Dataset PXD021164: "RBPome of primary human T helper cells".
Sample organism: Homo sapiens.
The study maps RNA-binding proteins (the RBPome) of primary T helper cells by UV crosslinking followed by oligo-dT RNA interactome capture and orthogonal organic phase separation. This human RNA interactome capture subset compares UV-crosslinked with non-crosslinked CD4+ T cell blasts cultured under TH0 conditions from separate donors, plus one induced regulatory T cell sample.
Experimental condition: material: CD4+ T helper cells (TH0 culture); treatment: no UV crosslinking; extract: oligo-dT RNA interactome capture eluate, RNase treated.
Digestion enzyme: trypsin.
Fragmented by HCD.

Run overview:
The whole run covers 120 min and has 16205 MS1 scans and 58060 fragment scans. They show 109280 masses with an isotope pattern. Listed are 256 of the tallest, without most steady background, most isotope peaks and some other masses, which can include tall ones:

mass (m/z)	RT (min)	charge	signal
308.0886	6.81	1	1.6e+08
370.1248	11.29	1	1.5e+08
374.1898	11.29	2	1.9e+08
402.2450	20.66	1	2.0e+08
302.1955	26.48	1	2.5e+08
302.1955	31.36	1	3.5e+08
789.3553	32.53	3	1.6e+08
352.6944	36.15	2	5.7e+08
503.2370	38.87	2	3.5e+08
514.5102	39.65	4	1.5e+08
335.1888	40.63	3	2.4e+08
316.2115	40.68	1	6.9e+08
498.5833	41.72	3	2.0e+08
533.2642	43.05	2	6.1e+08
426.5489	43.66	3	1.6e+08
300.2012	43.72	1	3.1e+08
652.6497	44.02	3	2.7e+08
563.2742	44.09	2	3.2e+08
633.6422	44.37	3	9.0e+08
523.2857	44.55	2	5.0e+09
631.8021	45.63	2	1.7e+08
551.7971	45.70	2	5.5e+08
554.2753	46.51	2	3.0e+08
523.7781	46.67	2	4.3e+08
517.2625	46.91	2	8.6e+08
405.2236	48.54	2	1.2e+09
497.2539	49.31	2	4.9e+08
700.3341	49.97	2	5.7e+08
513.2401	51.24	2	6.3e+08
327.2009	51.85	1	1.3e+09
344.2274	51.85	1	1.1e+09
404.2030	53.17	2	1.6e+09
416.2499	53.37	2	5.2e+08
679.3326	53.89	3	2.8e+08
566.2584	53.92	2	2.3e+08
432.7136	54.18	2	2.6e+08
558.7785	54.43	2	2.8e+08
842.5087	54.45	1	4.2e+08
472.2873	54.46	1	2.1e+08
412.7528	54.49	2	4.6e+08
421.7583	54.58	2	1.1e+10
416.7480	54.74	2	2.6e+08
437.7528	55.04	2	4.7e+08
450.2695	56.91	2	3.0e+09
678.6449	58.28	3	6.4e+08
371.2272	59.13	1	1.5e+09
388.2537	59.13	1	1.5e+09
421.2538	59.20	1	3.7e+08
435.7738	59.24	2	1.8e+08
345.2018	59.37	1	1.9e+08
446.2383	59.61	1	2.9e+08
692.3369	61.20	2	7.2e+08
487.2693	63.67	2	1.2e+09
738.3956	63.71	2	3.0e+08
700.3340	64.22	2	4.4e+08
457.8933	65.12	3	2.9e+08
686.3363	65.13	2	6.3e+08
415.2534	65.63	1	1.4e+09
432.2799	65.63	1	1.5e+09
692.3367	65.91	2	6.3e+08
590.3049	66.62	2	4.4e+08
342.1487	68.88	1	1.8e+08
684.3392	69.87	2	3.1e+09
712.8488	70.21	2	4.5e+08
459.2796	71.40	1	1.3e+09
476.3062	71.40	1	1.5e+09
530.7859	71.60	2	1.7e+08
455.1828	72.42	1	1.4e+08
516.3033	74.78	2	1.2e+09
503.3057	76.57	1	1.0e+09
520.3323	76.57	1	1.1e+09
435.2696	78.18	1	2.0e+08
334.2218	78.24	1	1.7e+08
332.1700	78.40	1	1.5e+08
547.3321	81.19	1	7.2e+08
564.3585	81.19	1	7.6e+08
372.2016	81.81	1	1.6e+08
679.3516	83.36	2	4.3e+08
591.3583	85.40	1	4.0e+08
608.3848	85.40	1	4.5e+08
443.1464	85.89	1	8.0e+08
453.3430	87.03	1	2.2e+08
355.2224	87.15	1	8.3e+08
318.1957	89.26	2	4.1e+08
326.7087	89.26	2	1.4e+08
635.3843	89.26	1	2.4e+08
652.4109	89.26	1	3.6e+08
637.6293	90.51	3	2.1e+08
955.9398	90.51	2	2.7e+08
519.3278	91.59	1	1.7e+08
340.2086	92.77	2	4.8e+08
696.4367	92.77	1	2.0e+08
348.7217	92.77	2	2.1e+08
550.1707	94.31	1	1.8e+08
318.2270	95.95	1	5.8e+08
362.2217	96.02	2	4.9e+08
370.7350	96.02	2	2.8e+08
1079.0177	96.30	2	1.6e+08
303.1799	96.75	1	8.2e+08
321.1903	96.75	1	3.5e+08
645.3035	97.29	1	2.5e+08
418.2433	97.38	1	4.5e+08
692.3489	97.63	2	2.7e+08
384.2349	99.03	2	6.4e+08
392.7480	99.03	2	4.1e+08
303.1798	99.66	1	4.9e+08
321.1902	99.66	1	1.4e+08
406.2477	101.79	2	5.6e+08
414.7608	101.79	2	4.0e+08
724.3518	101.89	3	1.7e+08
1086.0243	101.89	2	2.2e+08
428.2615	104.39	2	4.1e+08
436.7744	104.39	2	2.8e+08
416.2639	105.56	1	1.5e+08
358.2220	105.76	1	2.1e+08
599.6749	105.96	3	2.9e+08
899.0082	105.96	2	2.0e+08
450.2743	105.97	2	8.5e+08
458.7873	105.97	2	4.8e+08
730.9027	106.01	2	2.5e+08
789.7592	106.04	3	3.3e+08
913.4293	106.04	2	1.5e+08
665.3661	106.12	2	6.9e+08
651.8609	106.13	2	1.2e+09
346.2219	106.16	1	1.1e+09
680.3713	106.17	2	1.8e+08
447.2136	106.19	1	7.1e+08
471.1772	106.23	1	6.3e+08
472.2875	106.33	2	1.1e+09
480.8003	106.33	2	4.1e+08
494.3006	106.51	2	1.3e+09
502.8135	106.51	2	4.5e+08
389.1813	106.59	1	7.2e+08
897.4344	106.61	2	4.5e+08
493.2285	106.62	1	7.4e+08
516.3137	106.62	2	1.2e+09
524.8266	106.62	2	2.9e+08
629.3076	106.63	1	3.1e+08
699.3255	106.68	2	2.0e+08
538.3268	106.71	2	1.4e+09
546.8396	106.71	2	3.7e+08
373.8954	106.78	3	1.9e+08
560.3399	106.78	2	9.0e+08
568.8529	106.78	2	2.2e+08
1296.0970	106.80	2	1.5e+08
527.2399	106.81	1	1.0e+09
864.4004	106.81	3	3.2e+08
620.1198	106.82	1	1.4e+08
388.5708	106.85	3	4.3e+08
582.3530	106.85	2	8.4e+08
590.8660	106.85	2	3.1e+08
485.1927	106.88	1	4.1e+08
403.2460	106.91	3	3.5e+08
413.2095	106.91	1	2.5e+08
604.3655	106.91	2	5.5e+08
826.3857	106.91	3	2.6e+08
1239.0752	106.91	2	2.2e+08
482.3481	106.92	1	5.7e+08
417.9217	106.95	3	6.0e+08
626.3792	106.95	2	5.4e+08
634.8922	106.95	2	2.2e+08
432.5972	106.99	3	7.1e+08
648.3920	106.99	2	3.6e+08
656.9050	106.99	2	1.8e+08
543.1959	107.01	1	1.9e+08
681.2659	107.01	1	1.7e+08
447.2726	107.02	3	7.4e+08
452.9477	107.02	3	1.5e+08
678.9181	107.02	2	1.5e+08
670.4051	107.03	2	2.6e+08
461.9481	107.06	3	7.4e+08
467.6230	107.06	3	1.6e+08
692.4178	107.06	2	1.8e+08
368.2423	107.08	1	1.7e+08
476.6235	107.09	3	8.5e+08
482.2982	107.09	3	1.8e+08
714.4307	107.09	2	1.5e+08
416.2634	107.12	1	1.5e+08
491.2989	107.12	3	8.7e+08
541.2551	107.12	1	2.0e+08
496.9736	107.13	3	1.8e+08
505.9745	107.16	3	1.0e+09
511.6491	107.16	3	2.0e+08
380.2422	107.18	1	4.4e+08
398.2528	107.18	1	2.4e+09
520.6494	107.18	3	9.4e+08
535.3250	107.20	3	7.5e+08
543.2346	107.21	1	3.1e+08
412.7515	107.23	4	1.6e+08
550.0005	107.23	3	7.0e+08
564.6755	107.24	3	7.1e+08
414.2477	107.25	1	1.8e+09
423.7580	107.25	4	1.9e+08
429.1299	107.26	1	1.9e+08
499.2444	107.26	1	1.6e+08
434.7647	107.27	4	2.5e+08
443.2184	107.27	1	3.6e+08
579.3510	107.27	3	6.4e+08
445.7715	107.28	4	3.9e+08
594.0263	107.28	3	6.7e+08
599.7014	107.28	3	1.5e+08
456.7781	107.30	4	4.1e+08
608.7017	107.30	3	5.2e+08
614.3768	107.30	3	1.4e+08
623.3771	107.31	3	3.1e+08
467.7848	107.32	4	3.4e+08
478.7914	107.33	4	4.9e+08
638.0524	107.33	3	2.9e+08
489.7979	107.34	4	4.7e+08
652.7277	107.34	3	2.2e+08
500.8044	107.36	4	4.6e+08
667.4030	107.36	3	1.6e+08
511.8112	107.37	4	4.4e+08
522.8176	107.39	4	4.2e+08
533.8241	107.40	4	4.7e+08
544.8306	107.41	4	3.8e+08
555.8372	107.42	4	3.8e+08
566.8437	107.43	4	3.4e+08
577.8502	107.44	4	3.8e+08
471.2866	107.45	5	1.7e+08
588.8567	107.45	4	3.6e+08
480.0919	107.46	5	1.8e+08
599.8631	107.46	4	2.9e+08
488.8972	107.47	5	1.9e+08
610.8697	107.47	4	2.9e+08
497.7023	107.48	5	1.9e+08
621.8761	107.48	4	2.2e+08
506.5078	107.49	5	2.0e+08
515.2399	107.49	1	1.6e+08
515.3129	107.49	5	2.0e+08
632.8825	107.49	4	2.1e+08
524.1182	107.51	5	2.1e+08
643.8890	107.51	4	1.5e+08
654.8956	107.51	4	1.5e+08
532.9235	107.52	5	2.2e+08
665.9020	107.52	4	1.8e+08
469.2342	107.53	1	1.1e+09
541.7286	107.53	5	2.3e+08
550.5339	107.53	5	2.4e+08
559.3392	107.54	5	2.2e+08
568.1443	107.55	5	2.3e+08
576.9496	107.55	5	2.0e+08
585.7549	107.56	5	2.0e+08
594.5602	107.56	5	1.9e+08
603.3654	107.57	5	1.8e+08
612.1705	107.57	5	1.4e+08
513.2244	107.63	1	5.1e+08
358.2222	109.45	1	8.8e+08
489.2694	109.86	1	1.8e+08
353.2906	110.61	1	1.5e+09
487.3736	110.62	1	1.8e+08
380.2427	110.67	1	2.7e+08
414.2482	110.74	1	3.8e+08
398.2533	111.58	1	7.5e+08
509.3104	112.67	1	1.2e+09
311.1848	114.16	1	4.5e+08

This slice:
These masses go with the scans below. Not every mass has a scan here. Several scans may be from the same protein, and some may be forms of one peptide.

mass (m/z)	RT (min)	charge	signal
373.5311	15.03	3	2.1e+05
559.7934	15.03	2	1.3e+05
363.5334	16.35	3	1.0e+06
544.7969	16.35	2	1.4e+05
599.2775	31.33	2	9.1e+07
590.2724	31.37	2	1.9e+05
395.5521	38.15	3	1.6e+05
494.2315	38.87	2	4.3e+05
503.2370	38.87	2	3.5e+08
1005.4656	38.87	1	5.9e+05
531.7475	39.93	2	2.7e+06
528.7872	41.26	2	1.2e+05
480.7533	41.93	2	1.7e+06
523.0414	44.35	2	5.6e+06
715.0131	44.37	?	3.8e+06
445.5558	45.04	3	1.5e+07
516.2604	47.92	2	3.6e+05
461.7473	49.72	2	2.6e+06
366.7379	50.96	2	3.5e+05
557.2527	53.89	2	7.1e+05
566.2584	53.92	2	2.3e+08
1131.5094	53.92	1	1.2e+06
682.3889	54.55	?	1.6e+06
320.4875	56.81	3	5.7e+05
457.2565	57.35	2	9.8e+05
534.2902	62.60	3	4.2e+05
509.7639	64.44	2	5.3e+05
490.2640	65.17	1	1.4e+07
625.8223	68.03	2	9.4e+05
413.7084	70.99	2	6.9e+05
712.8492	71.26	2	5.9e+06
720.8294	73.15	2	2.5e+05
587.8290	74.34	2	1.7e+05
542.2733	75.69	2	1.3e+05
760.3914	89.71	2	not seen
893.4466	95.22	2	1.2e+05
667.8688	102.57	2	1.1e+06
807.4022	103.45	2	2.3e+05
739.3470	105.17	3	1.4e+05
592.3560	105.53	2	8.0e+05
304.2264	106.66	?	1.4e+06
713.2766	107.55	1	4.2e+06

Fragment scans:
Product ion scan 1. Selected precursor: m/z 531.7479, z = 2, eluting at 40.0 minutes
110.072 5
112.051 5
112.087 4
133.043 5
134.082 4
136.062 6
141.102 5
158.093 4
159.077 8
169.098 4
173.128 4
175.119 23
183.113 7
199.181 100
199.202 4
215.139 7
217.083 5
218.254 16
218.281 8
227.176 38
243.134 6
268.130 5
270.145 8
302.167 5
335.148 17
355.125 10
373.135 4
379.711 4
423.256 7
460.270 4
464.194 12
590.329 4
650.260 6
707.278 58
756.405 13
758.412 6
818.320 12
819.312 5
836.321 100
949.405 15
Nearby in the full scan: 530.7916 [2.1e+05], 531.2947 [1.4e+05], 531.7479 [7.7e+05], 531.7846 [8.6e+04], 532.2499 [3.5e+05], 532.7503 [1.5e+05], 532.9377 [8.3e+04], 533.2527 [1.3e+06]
What each peak is:
ion	m/z
y1 +R	175.119
y2 +C[Carbamidomethyl]	335.148
y3 +E	464.194
y4 +E[Carbamidomethyl]	650.260
y5 +G	707.278
y6 +E	836.321
y7 +L	949.405
b2 +LL	227.176
y1-NH3	158.093
a2	199.181
int LE-CO	215.139
int LE	243.134
int EGE[Carbamidomethyl]-H2O	355.125
int EGE[Carbamidomethyl]	373.135
imm. R-NH3	112.087
imm. C(cam)	133.043
Putative peptide: LLEGE[Carbamidomethyl]EC[Carbamidomethyl]R
ID confidence: more likely than not
Close rivals: n/a
From: Keratin, type II cytoskeletal 2 epidermal (KRT2, P35908) (or a close relative), a common contaminant, if the peptide is right

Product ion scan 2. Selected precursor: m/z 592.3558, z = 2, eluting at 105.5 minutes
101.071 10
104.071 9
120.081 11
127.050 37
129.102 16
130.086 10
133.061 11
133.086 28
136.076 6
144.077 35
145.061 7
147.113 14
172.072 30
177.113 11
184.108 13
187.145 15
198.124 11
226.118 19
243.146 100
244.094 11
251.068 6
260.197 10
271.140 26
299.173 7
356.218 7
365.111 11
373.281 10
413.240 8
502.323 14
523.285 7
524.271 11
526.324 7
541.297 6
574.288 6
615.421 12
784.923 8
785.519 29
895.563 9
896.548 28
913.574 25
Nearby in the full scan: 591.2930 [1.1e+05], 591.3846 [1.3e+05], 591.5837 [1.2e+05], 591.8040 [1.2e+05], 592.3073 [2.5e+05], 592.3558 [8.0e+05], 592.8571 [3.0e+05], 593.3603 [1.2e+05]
What each peak is:
ion	m/z
y1 +K	147.113
y2 +L	260.197
y3 +I	373.281
y4 +E	502.323
y7 +GII	785.519
y8 +Q	913.574
b1 +[Carbamidomethyl]-N	172.072
b2 +V	271.140
y1-H2O	129.102
y1-NH3	130.086
y8-H2O	895.563
y8-NH3	896.548
a1	144.077
a2	243.146
int QGI	299.173
int IIE	356.218
int GIIE	413.240
imm. Q	101.071
Putative peptide: [Carbamidomethyl]-NVQGIIEILK
ID confidence: highly likely
Close rivals: n/a
From: Leucine-rich PPR motif-containing protein, mitochondrial (LRPPRC, P42704)

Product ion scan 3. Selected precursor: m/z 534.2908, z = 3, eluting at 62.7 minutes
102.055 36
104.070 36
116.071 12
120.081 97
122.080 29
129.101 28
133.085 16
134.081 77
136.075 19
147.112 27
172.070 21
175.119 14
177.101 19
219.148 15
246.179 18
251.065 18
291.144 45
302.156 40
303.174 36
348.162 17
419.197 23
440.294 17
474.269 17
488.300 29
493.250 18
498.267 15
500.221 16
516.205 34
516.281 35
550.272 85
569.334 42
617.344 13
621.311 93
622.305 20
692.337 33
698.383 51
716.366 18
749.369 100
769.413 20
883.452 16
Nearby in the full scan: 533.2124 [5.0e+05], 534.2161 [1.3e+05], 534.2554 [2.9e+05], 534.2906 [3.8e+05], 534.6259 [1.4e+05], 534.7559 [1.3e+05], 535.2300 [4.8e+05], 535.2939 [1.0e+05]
What each peak is:
ion	m/z
y1 +K	147.112
y2 +V	246.179
y4 +LE	488.300
y5 +E	617.344
b4	440.294
b5 +E	569.334
b6 +E	698.383
b7 +A	769.413
b8 +N	883.452
y1-H2O	129.101
imm. E	102.055
Putative peptide: VRALEEANTELEVK
ID confidence: almost certain
Close rivals: n/a
From: Keratin, type I cytoskeletal 17 (KRT17, Q04695) (or a close relative), a common contaminant

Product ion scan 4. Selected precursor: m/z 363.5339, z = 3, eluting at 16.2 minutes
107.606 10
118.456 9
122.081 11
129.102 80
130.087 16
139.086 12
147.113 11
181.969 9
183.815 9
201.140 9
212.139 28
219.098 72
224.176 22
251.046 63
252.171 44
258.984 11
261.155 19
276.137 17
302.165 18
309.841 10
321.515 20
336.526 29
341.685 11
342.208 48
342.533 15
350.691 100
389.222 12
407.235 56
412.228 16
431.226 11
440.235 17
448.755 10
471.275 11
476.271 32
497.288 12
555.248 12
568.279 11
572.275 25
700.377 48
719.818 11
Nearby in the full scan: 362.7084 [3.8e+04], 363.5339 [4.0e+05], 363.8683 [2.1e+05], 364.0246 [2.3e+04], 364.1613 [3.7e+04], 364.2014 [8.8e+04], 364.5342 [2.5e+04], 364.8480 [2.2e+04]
What each peak is:
ion	m/z
y1 +K	147.113
y2 +N	261.155
y5++ +GRE	302.165
y6 +P	700.377
y6++	350.691
y7++ +L	407.235
y8++ +K	471.275
b2 +M[Oxidation]K	276.137
b3 +L	389.222
y1-H2O	129.102
y1-NH3	130.087
b2-CH4SO	212.139
b6-NH3++	341.685
Putative peptide: M[Oxidation]KLPGRENK
ID confidence: almost certain
Close rivals: n/a
From: Large ribosomal subunit protein eL18 (RPL18, Q07020)

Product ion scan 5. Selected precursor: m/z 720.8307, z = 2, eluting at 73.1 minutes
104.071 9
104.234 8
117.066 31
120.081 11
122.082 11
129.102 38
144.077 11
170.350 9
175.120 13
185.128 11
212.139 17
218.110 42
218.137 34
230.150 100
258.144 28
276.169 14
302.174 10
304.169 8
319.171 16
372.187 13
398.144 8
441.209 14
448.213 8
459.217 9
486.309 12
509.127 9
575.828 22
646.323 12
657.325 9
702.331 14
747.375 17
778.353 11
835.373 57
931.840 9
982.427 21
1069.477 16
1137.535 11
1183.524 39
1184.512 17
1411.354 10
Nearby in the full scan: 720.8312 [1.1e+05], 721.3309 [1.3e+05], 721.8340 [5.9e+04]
What each peak is:
ion	m/z
y1 +R	175.120
y3 +GS	319.171
y4 +E	448.213
y7 +GC[Carbamidomethyl]L	778.353
y8 +G	835.373
y9 +F	982.427
y10 +S	1069.477
y11 +N	1183.524
b2 +[Carbamidomethyl]-SL	258.144
b3 +N	372.187
b4 +S	459.217
b4-H2O	441.209
b7-H2O	702.331
a1	117.066
a2	230.150
imm. F	120.081
Putative peptide: [Carbamidomethyl]-SLNSFGGC[Carbamidomethyl]LEGSR
ID confidence: about even
Close rivals: n/a
From: Keratin, type II cytoskeletal 78 (KRT78, Q8N1N4) (or a close relative), a common contaminant, if the peptide is right

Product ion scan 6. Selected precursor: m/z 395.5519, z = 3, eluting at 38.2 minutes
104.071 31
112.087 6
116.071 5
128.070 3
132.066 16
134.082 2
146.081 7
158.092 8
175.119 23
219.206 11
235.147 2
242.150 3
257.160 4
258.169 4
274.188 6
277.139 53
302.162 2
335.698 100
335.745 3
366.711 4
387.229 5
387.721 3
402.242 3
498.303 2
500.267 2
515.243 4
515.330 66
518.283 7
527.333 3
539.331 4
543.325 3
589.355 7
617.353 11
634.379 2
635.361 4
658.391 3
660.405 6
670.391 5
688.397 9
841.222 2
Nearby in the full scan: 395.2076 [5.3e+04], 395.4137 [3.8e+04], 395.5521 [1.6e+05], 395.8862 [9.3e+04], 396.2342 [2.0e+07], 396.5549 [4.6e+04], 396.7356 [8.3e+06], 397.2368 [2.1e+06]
What each peak is: no assignments
Putative peptide: unidentified

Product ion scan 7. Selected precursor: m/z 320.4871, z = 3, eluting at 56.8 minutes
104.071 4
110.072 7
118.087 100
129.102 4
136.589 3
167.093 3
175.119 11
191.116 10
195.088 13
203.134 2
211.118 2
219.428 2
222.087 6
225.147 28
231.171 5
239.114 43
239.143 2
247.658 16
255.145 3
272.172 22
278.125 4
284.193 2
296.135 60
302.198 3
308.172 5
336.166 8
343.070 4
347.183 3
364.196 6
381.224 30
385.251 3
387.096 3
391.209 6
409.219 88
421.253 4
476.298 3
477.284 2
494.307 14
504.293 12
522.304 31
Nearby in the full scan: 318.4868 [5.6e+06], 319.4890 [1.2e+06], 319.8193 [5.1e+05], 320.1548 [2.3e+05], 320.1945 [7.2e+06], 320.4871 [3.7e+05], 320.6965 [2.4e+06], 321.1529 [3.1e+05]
What each peak is: no assignments
Putative peptide: unassigned

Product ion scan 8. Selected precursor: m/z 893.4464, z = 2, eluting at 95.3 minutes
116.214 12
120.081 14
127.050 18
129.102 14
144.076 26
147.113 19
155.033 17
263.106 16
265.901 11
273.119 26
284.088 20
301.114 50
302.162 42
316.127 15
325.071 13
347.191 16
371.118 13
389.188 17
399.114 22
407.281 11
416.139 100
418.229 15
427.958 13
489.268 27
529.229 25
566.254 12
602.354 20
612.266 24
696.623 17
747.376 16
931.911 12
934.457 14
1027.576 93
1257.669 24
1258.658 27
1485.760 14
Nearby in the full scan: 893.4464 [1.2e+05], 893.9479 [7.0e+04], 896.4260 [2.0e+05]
What each peak is:
ion	m/z
y1 +K	147.113
y3 +AE	347.191
y4 +A	418.229
y5 +A	489.268
y6 +L	602.354
y10	1027.576
y12 +TE	1257.669
y14 +DI	1485.760
b2 +NE[Carbamidomethyl]	301.114
b3 +D	416.139
b4 +I	529.229
y1-H2O	129.102
b2-NH3	284.088
b3-NH3	399.114
b5-H2O	612.266
a2	273.119
Putative peptide: NE[Carbamidomethyl]DITEPQSILAAAEK
ID confidence: about even
Close rivals: [Carbamidomethyl]-NEDITEPQSILAAAEK - less likely
From: Glutathione S-transferase kappa 1 (GSTK1, Q9Y2Q3), if the peptide is right

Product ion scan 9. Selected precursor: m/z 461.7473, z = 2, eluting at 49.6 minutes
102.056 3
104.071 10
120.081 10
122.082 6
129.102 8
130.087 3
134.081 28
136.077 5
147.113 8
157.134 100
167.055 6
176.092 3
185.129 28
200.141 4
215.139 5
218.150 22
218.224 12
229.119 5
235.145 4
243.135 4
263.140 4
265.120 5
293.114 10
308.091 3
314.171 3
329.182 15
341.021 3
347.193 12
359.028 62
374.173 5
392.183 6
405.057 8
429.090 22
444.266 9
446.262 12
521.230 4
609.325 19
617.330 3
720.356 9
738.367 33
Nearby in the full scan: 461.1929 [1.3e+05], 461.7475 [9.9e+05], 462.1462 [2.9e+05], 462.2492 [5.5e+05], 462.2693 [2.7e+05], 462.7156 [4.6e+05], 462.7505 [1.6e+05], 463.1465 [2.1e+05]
What each peak is:
ion	m/z
y1 +K	147.113
y2 +A	218.150
y3 +E	347.193
y4 +V	446.262
y5 +Y	609.325
y6 +E	738.367
b2 +AL	185.129
b3 +E	314.171
y1-H2O	129.102
y1-NH3	130.087
y2-H2O	200.141
y3-H2O	329.182
y6-H2O	720.356
a2	157.134
int LE-CO	215.139
int VE	229.119
int YV-CO	235.145
int LE	243.135
int YV	263.140
int EY-CO	265.120
int EY	293.114
int EYV-H2O	374.173
int EYV	392.183
imm. E	102.056
imm. Y	136.077
Putative peptide: ALEYVEAK
ID confidence: almost certain
Close rivals: n/a
From: Protein RRP5 homolog (PDCD11, Q14690)

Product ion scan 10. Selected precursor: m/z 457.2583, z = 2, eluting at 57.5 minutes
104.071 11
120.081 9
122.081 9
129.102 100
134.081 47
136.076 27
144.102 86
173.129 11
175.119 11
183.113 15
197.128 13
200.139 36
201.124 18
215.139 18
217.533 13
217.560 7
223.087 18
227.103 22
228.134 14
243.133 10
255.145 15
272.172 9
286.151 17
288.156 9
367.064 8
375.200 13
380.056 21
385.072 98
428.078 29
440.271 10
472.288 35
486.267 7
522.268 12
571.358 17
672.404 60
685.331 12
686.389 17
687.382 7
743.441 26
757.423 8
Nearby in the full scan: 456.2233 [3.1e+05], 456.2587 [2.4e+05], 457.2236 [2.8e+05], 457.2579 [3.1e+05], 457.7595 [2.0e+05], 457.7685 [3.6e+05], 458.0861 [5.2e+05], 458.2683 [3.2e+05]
What each peak is:
ion	m/z
y1 +R	175.119
y2 +P	272.172
y2-NH3	255.145
Putative peptide: GGVDVTLPR
ID confidence: about even
Close rivals: n/a

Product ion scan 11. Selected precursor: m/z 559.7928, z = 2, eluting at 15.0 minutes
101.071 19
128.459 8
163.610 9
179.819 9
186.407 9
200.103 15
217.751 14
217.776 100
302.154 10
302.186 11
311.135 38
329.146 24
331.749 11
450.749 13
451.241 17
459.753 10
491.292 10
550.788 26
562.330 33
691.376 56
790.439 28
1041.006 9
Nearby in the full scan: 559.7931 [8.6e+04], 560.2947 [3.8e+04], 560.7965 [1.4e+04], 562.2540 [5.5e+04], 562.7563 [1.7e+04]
What each peak is:
ion	m/z
y4	491.292
y5 +A	562.330
y6 +E	691.376
y7 +V	790.439
y8++ +Q	459.753
b3 +EAQ	329.146
y8-H2O++	450.749
y8-NH3++	451.241
b3-H2O	311.135
p-H2O++	550.788
int AQ	200.103
imm. Q	101.071
Putative peptide: EAQVEATSRK
ID confidence: almost certain
Close rivals: n/a
From: DNA topoisomerase 3-beta-1 (TOP3B, O95985)

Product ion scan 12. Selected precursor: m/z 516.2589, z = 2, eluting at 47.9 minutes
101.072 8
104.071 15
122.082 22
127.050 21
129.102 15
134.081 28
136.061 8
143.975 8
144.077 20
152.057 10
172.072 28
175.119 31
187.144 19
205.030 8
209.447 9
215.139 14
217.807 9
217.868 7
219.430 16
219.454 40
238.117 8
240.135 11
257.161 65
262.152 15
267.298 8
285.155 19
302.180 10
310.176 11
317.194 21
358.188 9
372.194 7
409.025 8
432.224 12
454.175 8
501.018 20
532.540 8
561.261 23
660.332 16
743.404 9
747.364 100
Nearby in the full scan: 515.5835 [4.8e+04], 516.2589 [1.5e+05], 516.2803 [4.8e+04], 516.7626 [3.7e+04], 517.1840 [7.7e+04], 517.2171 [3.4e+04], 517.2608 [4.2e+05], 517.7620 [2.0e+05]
What each peak is:
ion	m/z
y1 +R	175.119
y3 +AA	317.194
y4 +D	432.224
y5 +E	561.261
y6 +V	660.332
y7 +S	747.364
b1 +[Carbamidomethyl]-N	172.072
b2 +L	285.155
a1	144.077
a2	257.161
Putative peptide: [Carbamidomethyl]-NLSVEDAAR
ID confidence: highly likely
Close rivals: n/a
From: Catalase (CAT, P04040)

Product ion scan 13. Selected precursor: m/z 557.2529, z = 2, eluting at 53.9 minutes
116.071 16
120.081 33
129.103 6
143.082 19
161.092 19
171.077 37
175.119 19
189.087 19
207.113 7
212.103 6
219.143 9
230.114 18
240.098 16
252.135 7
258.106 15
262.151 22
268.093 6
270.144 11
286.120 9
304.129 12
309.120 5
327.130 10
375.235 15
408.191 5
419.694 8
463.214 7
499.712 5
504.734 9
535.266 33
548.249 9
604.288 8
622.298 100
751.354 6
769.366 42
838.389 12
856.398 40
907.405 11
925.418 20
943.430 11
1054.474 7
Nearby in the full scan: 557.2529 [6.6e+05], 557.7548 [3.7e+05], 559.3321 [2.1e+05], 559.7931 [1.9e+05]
What each peak is:
ion	m/z
y1 +R	175.119
y2 +S	262.151
y3 +L	375.235
y4 +C[Carbamidomethyl]	535.266
y5 +S	622.298
y6 +F	769.366
y7 +S	856.398
y8 +S[Dehydrated]	925.418
y8++	463.214
b2 +ST	189.087
b3 +S[Dehydrated]	258.106
y5-H2O	604.288
y6-H2O	751.354
y7-H2O	838.389
y7-H2O++	419.694
y8-H2O	907.405
y9-H2O++	504.734
b2-H2O	171.077
b3-H2O	240.098
b4-H2O	327.130
a2	161.092
a3	230.114
p-H2O++	548.249
int S[Dehydrated]SF-H2O	286.120
int S[Dehydrated]SF	304.129
imm. F	120.081
Putative peptide: STS[Dehydrated]SFSC[Carbamidomethyl]LSR
ID confidence: more likely than not
Close rivals: STSS[Dehydrated]FSC[Carbamidomethyl]LSR - less likely
From: Keratin, type II cytoskeletal 2 epidermal (KRT2, P35908) (or a close relative), a common contaminant

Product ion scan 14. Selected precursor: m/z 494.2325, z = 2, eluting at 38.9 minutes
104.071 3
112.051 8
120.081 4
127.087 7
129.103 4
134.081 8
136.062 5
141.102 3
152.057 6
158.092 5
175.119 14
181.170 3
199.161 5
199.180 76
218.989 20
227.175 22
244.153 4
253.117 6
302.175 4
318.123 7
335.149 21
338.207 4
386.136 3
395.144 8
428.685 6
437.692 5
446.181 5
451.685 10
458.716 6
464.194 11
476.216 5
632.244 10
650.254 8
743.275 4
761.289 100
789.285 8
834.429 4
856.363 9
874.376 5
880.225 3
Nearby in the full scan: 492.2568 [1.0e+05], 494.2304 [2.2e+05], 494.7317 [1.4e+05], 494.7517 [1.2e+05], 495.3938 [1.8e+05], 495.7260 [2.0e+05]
What each peak is:
ion	m/z
y1 +R	175.119
y2 +C[Carbamidomethyl]	335.149
y3 +E	464.194
y5 +GE	650.254
y6 +E[Dehydrated]	761.289
y7 +L	874.376
y7++	437.692
b2 +LL	227.175
b3 +E[Dehydrated]	338.207
y1-NH3	158.092
y2-NH3	318.123
y3-H2O	446.181
y5-H2O	632.244
y6-H2O	743.275
y7-H2O	856.363
y7-H2O++	428.685
a2	199.180
Putative peptide: LLE[Dehydrated]GEEC[Carbamidomethyl]R
ID confidence: more likely than not
Close rivals: LLEGE[Dehydrated]EC[Carbamidomethyl]R - less likely
From: Keratin, type II cytoskeletal 2 epidermal (KRT2, P35908) (or a close relative), a common contaminant

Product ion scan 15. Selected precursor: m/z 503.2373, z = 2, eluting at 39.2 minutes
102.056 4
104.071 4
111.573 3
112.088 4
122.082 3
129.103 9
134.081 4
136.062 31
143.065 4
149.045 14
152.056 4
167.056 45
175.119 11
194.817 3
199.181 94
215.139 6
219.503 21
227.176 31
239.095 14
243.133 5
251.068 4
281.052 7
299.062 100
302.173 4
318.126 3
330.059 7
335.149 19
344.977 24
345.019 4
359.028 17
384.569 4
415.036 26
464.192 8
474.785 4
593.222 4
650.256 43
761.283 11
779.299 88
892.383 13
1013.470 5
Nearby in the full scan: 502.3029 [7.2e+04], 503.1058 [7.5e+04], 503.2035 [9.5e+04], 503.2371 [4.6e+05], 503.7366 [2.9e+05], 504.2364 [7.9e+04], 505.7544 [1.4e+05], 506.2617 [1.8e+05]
What each peak is:
ion	m/z
y1 +R	175.119
y2 +C[Carbamidomethyl]	335.149
y3 +E	464.192
y5 +GE	650.256
y6 +E	779.299
y7 +L	892.383
b2 +LL	227.176
y2-NH3	318.126
y6-H2O	761.283
a2	199.181
int LE-CO	215.139
int LE	243.133
imm. E	102.056
imm. R-NH3	112.088
Putative peptide: LLEGEEC[Carbamidomethyl]R
ID confidence: almost certain
Close rivals: n/a
From: Keratin, type II cytoskeletal 2 epidermal (KRT2, P35908) (or a close relative), a common contaminant

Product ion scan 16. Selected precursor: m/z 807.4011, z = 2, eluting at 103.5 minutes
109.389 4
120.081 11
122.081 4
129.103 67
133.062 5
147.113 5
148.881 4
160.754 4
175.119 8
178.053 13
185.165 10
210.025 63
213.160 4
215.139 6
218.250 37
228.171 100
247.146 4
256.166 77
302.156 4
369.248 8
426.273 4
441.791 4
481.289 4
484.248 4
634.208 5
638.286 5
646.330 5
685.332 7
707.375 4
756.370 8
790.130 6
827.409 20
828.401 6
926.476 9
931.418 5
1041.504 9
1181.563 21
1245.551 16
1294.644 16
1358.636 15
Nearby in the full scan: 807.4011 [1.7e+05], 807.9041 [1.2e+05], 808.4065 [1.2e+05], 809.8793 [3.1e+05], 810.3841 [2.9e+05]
What each peak is:
ion	m/z
y1 +R	175.119
y5	685.332
y6 +A	756.370
y7 +A	827.409
y8 +V	926.476
y9 +D	1041.504
y11 +GM[Oxidation]	1245.551
y12 +I	1358.636
b2 +[Carbamidomethyl]-VV	256.166
b3 +I	369.248
b4 +G	426.273
y11-CH4SO	1181.563
y12-CH4SO	1294.644
a1	129.103
a2	228.171
int VI-CO	185.165
int VI	213.160
imm. F	120.081
Putative peptide: [Carbamidomethyl]-VVIGM[Oxidation]DVAASEFFR
ID confidence: more likely than not
Close rivals: n/a
From: Alpha-enolase (ENO1, P06733), if the peptide is right

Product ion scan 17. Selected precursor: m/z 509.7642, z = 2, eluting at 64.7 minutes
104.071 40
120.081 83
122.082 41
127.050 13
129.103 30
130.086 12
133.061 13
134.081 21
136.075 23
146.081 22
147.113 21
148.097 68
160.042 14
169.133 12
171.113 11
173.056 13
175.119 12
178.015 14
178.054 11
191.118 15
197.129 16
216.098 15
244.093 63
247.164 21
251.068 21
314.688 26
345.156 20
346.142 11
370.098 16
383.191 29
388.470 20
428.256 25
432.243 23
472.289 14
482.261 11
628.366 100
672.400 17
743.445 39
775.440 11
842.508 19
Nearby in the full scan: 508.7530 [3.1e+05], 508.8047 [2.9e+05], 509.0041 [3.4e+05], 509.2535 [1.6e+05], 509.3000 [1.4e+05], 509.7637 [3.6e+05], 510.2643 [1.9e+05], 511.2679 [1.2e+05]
What each peak is:
ion	m/z
y1 +K	147.113
y4 +GEV	432.243
y6 +PV	628.366
y6++	314.688
y7 +F	775.440
b2 +GD	173.056
b3 +A	244.093
y1-H2O	129.103
y1-NH3	130.086
a3	216.098
int PVGE	383.191
int PVGEV	482.261
imm. F	120.081
Putative peptide: GDAFPVGEVK
ID confidence: almost certain
Close rivals: n/a
From: DNA topoisomerase 3-beta-1 (TOP3B, O95985)

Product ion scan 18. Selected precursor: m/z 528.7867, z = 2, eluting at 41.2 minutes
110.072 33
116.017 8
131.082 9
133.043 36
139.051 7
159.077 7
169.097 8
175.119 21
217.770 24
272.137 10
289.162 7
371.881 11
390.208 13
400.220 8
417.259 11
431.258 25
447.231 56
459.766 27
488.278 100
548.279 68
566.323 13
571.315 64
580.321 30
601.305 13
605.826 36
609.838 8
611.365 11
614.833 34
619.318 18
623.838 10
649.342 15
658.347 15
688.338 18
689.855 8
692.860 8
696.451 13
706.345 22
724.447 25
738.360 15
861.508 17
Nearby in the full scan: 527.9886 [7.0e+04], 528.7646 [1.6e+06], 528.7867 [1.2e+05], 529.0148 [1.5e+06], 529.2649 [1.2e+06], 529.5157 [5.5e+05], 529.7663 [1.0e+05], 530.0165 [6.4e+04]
What each peak is: no assignments
Putative peptide: unknown

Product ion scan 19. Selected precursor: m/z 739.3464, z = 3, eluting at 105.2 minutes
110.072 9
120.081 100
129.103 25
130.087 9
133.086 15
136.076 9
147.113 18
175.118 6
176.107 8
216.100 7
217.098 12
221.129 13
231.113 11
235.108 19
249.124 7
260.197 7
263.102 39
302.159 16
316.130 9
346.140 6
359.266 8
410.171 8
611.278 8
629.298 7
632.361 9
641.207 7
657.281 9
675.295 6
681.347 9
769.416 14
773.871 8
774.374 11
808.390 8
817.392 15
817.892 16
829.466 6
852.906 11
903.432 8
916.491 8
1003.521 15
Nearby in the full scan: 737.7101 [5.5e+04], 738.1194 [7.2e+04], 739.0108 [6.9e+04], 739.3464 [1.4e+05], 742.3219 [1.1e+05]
What each peak is:
ion	m/z
y1 +K	147.113
y2 +L	260.197
y3 +V	359.266
y6 +TGD	632.361
y7 +H	769.416
y8 +F	916.491
y9 +S	1003.521
y14++	773.871
y15++ +S	817.392
y16++ +A	852.906
y17++ +T	903.432
b2 +FD	263.102
b3 +F	410.171
y1-H2O	129.103
y1-NH3	130.087
y15-H2O++	808.390
a2	235.108
int ASG	216.100
int FT-CO	221.129
int FT-H2O	231.113
int FT	249.124
imm. H	110.072
imm. F	120.081
y14++ 13C	774.374
y15++ 13C	817.892
Putative peptide: FDFTASGEDELSFHTGDVLK via the M+1 peak
ID confidence: almost certain
Close rivals: n/a
From: GRB2-related adapter protein 2 (GRAP2, O75791)

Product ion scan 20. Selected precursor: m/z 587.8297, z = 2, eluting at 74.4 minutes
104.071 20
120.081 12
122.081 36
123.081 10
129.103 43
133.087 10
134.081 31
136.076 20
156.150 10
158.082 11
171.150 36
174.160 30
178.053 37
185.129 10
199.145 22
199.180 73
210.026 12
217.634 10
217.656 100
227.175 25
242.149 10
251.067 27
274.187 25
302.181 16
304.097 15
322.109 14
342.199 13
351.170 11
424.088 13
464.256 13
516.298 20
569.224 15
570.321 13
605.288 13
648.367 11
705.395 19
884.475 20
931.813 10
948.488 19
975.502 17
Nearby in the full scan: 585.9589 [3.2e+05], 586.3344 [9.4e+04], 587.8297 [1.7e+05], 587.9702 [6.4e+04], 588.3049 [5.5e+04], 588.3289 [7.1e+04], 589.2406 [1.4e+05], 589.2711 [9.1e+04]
What each peak is:
ion	m/z
y3 +M[Oxidation]GK	351.170
y4 +L	464.256
y6 +AL	648.367
y7 +G	705.395
y9 +DQ	948.488
b2 +LL	227.175
b3 +D	342.199
y1-H2O	129.103
a2	199.180
int GAL	242.149
Putative peptide: LLDQGALLM[Oxidation]GK
ID confidence: almost certain
Close rivals: n/a
From: Glutamyl-tRNA(Gln) amidotransferase subunit A, mitochondrial (QRSL1, Q9H0R6)

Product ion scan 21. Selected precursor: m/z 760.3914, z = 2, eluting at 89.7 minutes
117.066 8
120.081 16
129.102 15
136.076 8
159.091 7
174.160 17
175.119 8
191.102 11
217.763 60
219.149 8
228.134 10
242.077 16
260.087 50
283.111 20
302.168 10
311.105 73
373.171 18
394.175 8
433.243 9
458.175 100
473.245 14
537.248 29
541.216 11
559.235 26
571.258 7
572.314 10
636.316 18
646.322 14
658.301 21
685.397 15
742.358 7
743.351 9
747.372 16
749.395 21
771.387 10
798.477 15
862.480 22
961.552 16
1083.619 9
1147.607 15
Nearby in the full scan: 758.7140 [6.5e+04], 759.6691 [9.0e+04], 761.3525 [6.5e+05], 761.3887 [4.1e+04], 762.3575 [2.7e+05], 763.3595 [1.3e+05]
What each peak is:
ion	m/z
y1 +R	175.119
y5	537.248
y6 +V	636.316
y7 +L	749.395
y8 +I	862.480
y9 +V	961.552
y11 +GE	1147.607
b2 +[Carbamidomethyl]-SD	260.087
b3 +I	373.171
b5 +GE	559.235
b6 +V	658.301
b7 +I	771.387
y5-CH4SO	473.245
y6-CH4SO	572.314
y7-CH4SO	685.397
y8-CH4SO	798.477
y11-CH4SO	1083.619
b2-H2O	242.077
b5-H2O	541.216
a1	117.066
Putative peptide: [Carbamidomethyl]-SDIGEVILVGGM[Oxidation]TR
ID confidence: about even
Close rivals: SD[Carbamidomethyl]IGEVILVGGM[Oxidation]TR - less likely
From: Stress-70 protein, mitochondrial (HSPA9, P38646), if the peptide is right

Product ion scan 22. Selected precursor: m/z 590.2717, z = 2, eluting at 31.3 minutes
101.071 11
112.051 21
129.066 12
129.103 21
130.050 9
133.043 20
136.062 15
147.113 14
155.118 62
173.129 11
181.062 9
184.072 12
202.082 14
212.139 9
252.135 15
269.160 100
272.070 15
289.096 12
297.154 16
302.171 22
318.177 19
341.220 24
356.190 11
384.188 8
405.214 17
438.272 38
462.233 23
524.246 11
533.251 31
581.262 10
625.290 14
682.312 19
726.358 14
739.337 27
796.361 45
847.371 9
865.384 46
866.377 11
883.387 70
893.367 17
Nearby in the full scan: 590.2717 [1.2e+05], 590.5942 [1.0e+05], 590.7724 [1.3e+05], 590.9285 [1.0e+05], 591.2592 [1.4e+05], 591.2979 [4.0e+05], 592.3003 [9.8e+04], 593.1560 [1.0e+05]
What each peak is:
ion	m/z
y1 +K	147.113
y4 +GGG	318.177
y5 +S	405.214
y6 +G	462.233
y7 +Y	625.290
y8 +G	682.312
y9 +G	739.337
y10 +G	796.361
y11 +S[Dehydrated]	865.384
y13++ +SI	533.251
b3 +GGS	202.082
b5 +IS[Dehydrated]	384.188
y1-H2O	129.103
y11-H2O	847.371
y13-H2O++	524.246
b3-H2O	184.072
b4-H2O	297.154
p-H2O++	581.262
Putative peptide: GGSIS[Dehydrated]GGGYGSGGGK
ID confidence: highly likely
Close rivals: n/a
From: Keratin, type II cytoskeletal 2 epidermal (KRT2, P35908) (or a close relative), a common contaminant

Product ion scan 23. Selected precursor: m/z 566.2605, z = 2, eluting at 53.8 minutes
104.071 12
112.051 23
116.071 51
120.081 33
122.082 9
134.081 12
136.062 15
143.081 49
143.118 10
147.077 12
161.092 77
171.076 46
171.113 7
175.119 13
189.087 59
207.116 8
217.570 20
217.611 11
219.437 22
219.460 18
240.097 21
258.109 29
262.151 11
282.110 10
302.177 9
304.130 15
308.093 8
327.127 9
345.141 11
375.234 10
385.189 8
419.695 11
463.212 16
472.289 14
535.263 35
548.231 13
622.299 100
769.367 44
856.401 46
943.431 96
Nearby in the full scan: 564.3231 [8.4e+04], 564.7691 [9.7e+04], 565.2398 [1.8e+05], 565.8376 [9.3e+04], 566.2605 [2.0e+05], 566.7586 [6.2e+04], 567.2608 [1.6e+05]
What each peak is:
ion	m/z
y1 +R	175.119
y2 +S	262.151
y3 +L	375.234
y4 +C[Carbamidomethyl]	535.263
y5 +S	622.299
y6 +F	769.367
y6++	385.189
y7 +S	856.401
y8 +S	943.431
b2 +ST	189.087
y7-H2O++	419.695
y8-H2O++	463.212
b2-H2O	171.076
b3-H2O	258.109
b4-H2O	345.141
a2	161.092
imm. F	120.081
Putative peptide: STSSFSC[Carbamidomethyl]LSR
ID confidence: almost certain
Close rivals: n/a
From: Keratin, type II cytoskeletal 2 epidermal (KRT2, P35908) (or a close relative), a common contaminant

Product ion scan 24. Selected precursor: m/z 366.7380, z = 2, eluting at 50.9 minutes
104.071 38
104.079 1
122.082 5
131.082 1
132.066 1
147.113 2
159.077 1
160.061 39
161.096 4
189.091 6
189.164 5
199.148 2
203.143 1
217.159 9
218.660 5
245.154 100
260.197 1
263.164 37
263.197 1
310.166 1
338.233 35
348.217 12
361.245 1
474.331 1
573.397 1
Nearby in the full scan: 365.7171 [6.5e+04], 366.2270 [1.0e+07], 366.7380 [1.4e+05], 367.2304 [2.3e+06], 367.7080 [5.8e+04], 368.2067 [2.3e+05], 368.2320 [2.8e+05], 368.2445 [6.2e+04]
What each peak is:
ion	m/z
y1 +K	147.113
y2 +I	260.197
y3 +T	361.245
y4 +L	474.331
y5 +V	573.397
b2 +GT	159.077
a2	131.082
Putative peptide: GTVLTIK via the M+1 peak
ID confidence: more likely than not
Close rivals: n/a
From: Protein RRP5 homolog (PDCD11, Q14690), if the peptide is right

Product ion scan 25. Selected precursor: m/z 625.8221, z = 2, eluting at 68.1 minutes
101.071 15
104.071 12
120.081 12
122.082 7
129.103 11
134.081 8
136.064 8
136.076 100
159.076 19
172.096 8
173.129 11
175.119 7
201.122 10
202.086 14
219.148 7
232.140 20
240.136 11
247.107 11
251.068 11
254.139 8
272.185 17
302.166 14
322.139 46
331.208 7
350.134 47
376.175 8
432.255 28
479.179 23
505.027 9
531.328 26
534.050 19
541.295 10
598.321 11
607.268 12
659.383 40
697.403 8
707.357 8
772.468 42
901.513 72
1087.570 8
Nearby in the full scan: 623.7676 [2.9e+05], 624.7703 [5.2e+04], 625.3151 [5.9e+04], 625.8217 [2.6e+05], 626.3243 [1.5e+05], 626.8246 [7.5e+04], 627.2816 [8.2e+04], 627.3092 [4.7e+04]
What each peak is:
ion	m/z
y1 +R	175.119
y2 +G	232.140
y3 +V	331.208
y4 +T	432.255
y5 +V	531.328
y6 +Q	659.383
y7 +L	772.468
y8 +E	901.513
y9 +E[Carbamidomethyl]	1087.570
b2 +YE[Carbamidomethyl]	350.134
b3 +E	479.179
a2	322.139
int VT-CO	173.129
int VT	201.122
imm. Q	101.071
imm. Y	136.076
Putative peptide: YE[Carbamidomethyl]ELQVTVGR
ID confidence: more likely than not
Close rivals: [Carbamidomethyl]-YEELQVTVGR - less likely
From: Keratin, type II cytoskeletal 2 epidermal (KRT2, P35908) (or a close relative), a common contaminant

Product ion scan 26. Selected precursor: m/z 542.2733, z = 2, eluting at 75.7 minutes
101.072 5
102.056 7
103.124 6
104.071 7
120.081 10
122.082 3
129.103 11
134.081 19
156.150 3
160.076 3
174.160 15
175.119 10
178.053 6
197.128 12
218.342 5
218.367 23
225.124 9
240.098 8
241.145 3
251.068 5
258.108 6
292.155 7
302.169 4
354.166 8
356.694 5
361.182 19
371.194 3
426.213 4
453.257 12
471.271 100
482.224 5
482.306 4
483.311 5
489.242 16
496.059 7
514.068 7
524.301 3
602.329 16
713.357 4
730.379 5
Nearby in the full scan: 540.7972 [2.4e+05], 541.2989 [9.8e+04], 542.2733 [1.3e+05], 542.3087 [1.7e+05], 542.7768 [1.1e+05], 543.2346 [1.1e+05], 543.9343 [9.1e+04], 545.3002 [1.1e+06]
What each peak is:
ion	m/z
y1 +R	175.119
y3 +GE	361.182
y4 +Q	489.242
y5 +L	602.329
y6 +Q	730.379
b2 +[Gln->pyro-Glu]-QL	225.124
b3 +E	354.166
b4 +Q	482.224
y6-NH3	713.357
y6-H2O++	356.694
a2	197.128
int LEQ	371.194
imm. Q	101.072
imm. E	102.056
Putative peptide: [Gln->pyro-Glu]-QLEQLQGER
ID confidence: almost certain
Close rivals: n/a
From: Keratin, type II cytoskeletal 78 (KRT78, Q8N1N4) (or a close relative), a common contaminant

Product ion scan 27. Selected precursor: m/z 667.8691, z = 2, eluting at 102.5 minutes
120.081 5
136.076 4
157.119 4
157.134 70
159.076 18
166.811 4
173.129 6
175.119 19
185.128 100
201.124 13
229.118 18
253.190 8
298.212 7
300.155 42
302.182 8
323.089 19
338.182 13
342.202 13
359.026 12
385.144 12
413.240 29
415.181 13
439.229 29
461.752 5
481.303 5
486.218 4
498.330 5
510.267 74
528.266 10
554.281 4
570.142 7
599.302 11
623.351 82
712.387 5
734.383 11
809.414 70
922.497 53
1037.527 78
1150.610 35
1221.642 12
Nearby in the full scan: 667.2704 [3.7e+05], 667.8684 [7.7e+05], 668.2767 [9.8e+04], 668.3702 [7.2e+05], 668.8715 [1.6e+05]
What each peak is:
ion	m/z
y1 +R	175.119
y2 +Y	338.182
y3 +T	439.229
y4 +A	510.267
y5 +I	623.351
y6 +E[Carbamidomethyl]	809.414
y7 +I	922.497
y7++	461.752
y8 +D	1037.527
y9 +L	1150.610
y10 +A	1221.642
b2 +LA	185.128
b3 +L	298.212
b4 +D	413.240
b6 +IE[Carbamidomethyl]	712.387
a2	157.134
int LD-CO	201.124
int LD	229.118
int IE[Carbamidomethyl]	300.155
int LDI	342.202
int DIE[Carbamidomethyl]	415.181
int LDIE[Carbamidomethyl]	528.266
imm. Y	136.076
Putative peptide: LALDIE[Carbamidomethyl]IATYR
ID confidence: about even
Close rivals: LALDLE[Carbamidomethyl]IATYR - about even
From: Keratin, type II cytoskeletal 1 (KRT1, P04264) (or a close relative), a common contaminant

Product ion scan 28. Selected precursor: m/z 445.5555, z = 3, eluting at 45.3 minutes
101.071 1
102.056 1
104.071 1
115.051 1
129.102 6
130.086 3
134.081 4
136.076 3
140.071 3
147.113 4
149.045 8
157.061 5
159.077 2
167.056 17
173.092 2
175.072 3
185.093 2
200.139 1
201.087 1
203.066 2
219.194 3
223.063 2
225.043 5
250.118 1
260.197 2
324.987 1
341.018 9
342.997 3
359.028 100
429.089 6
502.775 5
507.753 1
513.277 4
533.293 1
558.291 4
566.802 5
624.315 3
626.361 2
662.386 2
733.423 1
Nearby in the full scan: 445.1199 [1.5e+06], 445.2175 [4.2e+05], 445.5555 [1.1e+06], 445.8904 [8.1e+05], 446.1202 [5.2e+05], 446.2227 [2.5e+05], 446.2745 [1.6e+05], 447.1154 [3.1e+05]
What each peak is:
ion	m/z
y1 +K	147.113
y2 +L	260.197
y4 +SE[Carbamidomethyl]	533.293
y8++	502.775
y9++ +Q	566.802
y10++ +D	624.315
b2 +SD	203.066
y1-H2O	129.102
y1-NH3	130.086
y9-NH3++	558.291
a2	175.072
imm. Q	101.071
Putative peptide: SDQSRLDSE[Carbamidomethyl]LK
ID confidence: less likely
Close rivals: n/a
From: Keratin, type II cytoskeletal 1 (KRT1, P04264) (or a close relative), a common contaminant, if the peptide is right

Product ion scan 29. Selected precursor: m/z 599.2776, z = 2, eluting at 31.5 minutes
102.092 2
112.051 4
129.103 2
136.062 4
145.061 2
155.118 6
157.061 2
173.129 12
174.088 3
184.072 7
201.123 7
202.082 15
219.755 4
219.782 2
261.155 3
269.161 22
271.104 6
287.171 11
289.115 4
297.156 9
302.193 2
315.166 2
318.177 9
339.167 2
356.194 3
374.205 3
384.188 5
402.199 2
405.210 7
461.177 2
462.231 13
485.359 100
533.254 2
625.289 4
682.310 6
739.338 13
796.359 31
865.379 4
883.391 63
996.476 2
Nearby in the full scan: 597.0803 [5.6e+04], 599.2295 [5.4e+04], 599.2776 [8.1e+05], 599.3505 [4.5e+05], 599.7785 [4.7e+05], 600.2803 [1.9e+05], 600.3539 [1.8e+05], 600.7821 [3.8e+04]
Against scan 22, the neutral mass is about 18.01 Da heavier. The peaks in common include that scan's b3, y4, y5, y6, y7, y8, y9 and y10. Shifted by that mass: that scan's b5 to 402.199, y11 to 883.391.
What each peak is:
ion	m/z
y3 +GGK	261.155
y4 +G	318.177
y5 +S	405.210
y6 +G	462.231
y7 +Y	625.289
y8 +G	682.310
y9 +G	739.338
y10 +G	796.359
y11 +S	883.391
y12 +I	996.476
b3 +GGS	202.082
b4 +I	315.166
b5 +S	402.199
y1-H2O	129.103
y11-H2O	865.379
y13-H2O++	533.254
b3-H2O	184.072
b4-H2O	297.156
b5-H2O	384.188
a3	174.088
a4	287.171
a5	374.205
int GS	145.061
int SI-CO	173.129
int SI	201.123
Putative peptide: GGSISGGGYGSGGGK
ID confidence: almost certain
Close rivals: n/a
From: Keratin, type II cytoskeletal 2 epidermal (KRT2, P35908) (or a close relative), a common contaminant

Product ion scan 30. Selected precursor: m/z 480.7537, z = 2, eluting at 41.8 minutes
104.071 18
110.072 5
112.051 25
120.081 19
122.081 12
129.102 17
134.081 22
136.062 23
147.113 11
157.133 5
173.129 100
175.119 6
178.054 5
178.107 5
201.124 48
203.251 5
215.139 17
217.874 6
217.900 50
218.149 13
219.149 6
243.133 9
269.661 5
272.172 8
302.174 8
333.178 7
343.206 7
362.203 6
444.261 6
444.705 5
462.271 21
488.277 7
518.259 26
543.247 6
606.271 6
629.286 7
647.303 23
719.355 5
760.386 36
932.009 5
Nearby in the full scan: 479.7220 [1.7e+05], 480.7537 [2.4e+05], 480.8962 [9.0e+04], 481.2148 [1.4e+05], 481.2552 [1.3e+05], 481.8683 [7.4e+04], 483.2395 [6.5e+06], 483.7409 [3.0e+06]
What each peak is:
ion	m/z
y1 +K	147.113
y2 +A	218.149
y3 +D	333.178
y5 +GQ	518.259
y6 +E	647.303
y7 +L	760.386
b2 +SL	201.124
y1-H2O	129.102
y6-H2O	629.286
a2	173.129
int LE-CO	215.139
int LE	243.133
Putative peptide: SLLEGQDAK
ID confidence: highly likely
Close rivals: n/a
From: Keratin, type I cytoskeletal 13 (KRT13, P13646) (or a close relative), a common contaminant

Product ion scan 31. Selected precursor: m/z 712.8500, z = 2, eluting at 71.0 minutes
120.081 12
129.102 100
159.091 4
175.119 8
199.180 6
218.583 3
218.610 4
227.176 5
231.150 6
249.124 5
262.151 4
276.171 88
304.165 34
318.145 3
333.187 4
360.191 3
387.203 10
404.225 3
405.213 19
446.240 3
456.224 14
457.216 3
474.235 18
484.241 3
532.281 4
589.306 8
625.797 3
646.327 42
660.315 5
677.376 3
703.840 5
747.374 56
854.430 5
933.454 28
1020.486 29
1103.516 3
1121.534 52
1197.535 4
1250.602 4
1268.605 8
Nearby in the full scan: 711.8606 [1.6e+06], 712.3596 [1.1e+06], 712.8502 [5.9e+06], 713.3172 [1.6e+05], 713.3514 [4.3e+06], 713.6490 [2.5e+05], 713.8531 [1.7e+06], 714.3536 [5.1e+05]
What each peak is: no assignments
Putative peptide: unidentified

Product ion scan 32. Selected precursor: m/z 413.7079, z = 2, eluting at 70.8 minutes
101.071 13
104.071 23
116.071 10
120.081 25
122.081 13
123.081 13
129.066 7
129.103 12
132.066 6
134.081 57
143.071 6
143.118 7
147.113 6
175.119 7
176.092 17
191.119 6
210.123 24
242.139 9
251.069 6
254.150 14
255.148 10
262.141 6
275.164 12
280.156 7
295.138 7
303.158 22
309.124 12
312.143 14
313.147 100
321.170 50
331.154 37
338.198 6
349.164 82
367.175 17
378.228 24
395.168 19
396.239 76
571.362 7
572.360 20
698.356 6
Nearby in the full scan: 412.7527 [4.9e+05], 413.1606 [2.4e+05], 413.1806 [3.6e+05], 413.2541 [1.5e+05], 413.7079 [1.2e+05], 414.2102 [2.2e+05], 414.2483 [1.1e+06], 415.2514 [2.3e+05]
What each peak is: no assignments
Putative peptide: no confident match

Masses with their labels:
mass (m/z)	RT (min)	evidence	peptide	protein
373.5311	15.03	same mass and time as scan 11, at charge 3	EAQVEATSRK	TOP3B
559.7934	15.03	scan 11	EAQVEATSRK	TOP3B
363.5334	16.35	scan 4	M[Oxidation]KLPGRENK	RPL18
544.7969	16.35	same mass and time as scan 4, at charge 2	M[Oxidation]KLPGRENK	RPL18
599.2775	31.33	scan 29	GGSISGGGYGSGGGK	KRT2 (or a close relative), a contaminant
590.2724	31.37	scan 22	GGSIS[Dehydrated]GGGYGSGGGK	KRT2 (or a close relative), a contaminant
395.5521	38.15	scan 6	unknown	-
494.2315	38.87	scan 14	LLE[Dehydrated]GEEC[Carbamidomethyl]R (site uncertain)	KRT2 (or a close relative), a contaminant
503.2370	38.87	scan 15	LLEGEEC[Carbamidomethyl]R	KRT2 (or a close relative), a contaminant
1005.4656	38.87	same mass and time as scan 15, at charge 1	LLEGEEC[Carbamidomethyl]R	KRT2 (or a close relative), a contaminant
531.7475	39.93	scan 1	LLEGE[Carbamidomethyl]EC[Carbamidomethyl]R (uncertain)	KRT2 (or a close relative), a contaminant, if the peptide is right
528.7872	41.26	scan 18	unknown	-
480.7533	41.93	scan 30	SLLEGQDAK	KRT13 (or a close relative), a contaminant
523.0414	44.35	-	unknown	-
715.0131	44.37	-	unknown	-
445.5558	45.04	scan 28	SDQSRLDSE[Carbamidomethyl]LK (only a guess)	KRT1 (or a close relative), a contaminant, if the peptide is right
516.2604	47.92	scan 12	[Carbamidomethyl]-NLSVEDAAR	CAT
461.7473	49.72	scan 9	ALEYVEAK	PDCD11
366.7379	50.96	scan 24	GTVLTIK via the M+1 peak (uncertain)	PDCD11, if the peptide is right
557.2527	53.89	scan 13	STS[Dehydrated]SFSC[Carbamidomethyl]LSR (site uncertain)	KRT2 (or a close relative), a contaminant
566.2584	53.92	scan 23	STSSFSC[Carbamidomethyl]LSR	KRT2 (or a close relative), a contaminant
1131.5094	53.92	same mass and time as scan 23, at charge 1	STSSFSC[Carbamidomethyl]LSR	KRT2 (or a close relative), a contaminant
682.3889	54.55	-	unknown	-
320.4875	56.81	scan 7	unknown	-
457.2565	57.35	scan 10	GGVDVTLPR (only a guess)	-
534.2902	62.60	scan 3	VRALEEANTELEVK	KRT17 (or a close relative), a contaminant
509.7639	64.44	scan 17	GDAFPVGEVK	TOP3B
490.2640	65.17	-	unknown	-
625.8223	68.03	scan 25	YE[Carbamidomethyl]ELQVTVGR (site uncertain)	KRT2 (or a close relative), a contaminant
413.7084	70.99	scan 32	unknown	-
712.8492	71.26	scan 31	unknown	-
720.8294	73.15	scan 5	[Carbamidomethyl]-SLNSFGGC[Carbamidomethyl]LEGSR (uncertain)	KRT78 (or a close relative), a contaminant, if the peptide is right
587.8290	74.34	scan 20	LLDQGALLM[Oxidation]GK	QRSL1
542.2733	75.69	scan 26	[Gln->pyro-Glu]-QLEQLQGER	KRT78 (or a close relative), a contaminant
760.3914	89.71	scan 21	[Carbamidomethyl]-SDIGEVILVGGM[Oxidation]TR (uncertain)	HSPA9, if the peptide is right
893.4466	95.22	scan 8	NE[Carbamidomethyl]DITEPQSILAAAEK (uncertain)	GSTK1, if the peptide is right
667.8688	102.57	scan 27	LALDIE[Carbamidomethyl]IATYR (I or L uncertain)	KRT1 (or a close relative), a contaminant
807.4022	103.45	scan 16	[Carbamidomethyl]-VVIGM[Oxidation]DVAASEFFR (uncertain)	ENO1, if the peptide is right
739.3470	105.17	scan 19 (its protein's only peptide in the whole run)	FDFTASGEDELSFHTGDVLK via the M+1 peak	GRAP2 (rests on one peptide)
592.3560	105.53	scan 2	[Carbamidomethyl]-NVQGIIEILK	LRPPRC
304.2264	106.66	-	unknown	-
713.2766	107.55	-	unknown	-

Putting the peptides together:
- Scans 11 and 17: 2 peptides of DNA topoisomerase 3-beta-1 (TOP3B, O95985). These scans cover residues 282-291 and 473-482 of its 862 residues.
- Scans 13, 14, 15, 22, 23, 25 and 29: 4 peptides of Keratin, type II cytoskeletal 2 epidermal (KRT2, P35908), a common contaminant. These scans cover residues 36-45, 375-384, 483-490 and 581-595 of its 639 residues. 1 of the peptides could also come from a close relative. Scan 1 may belong here too.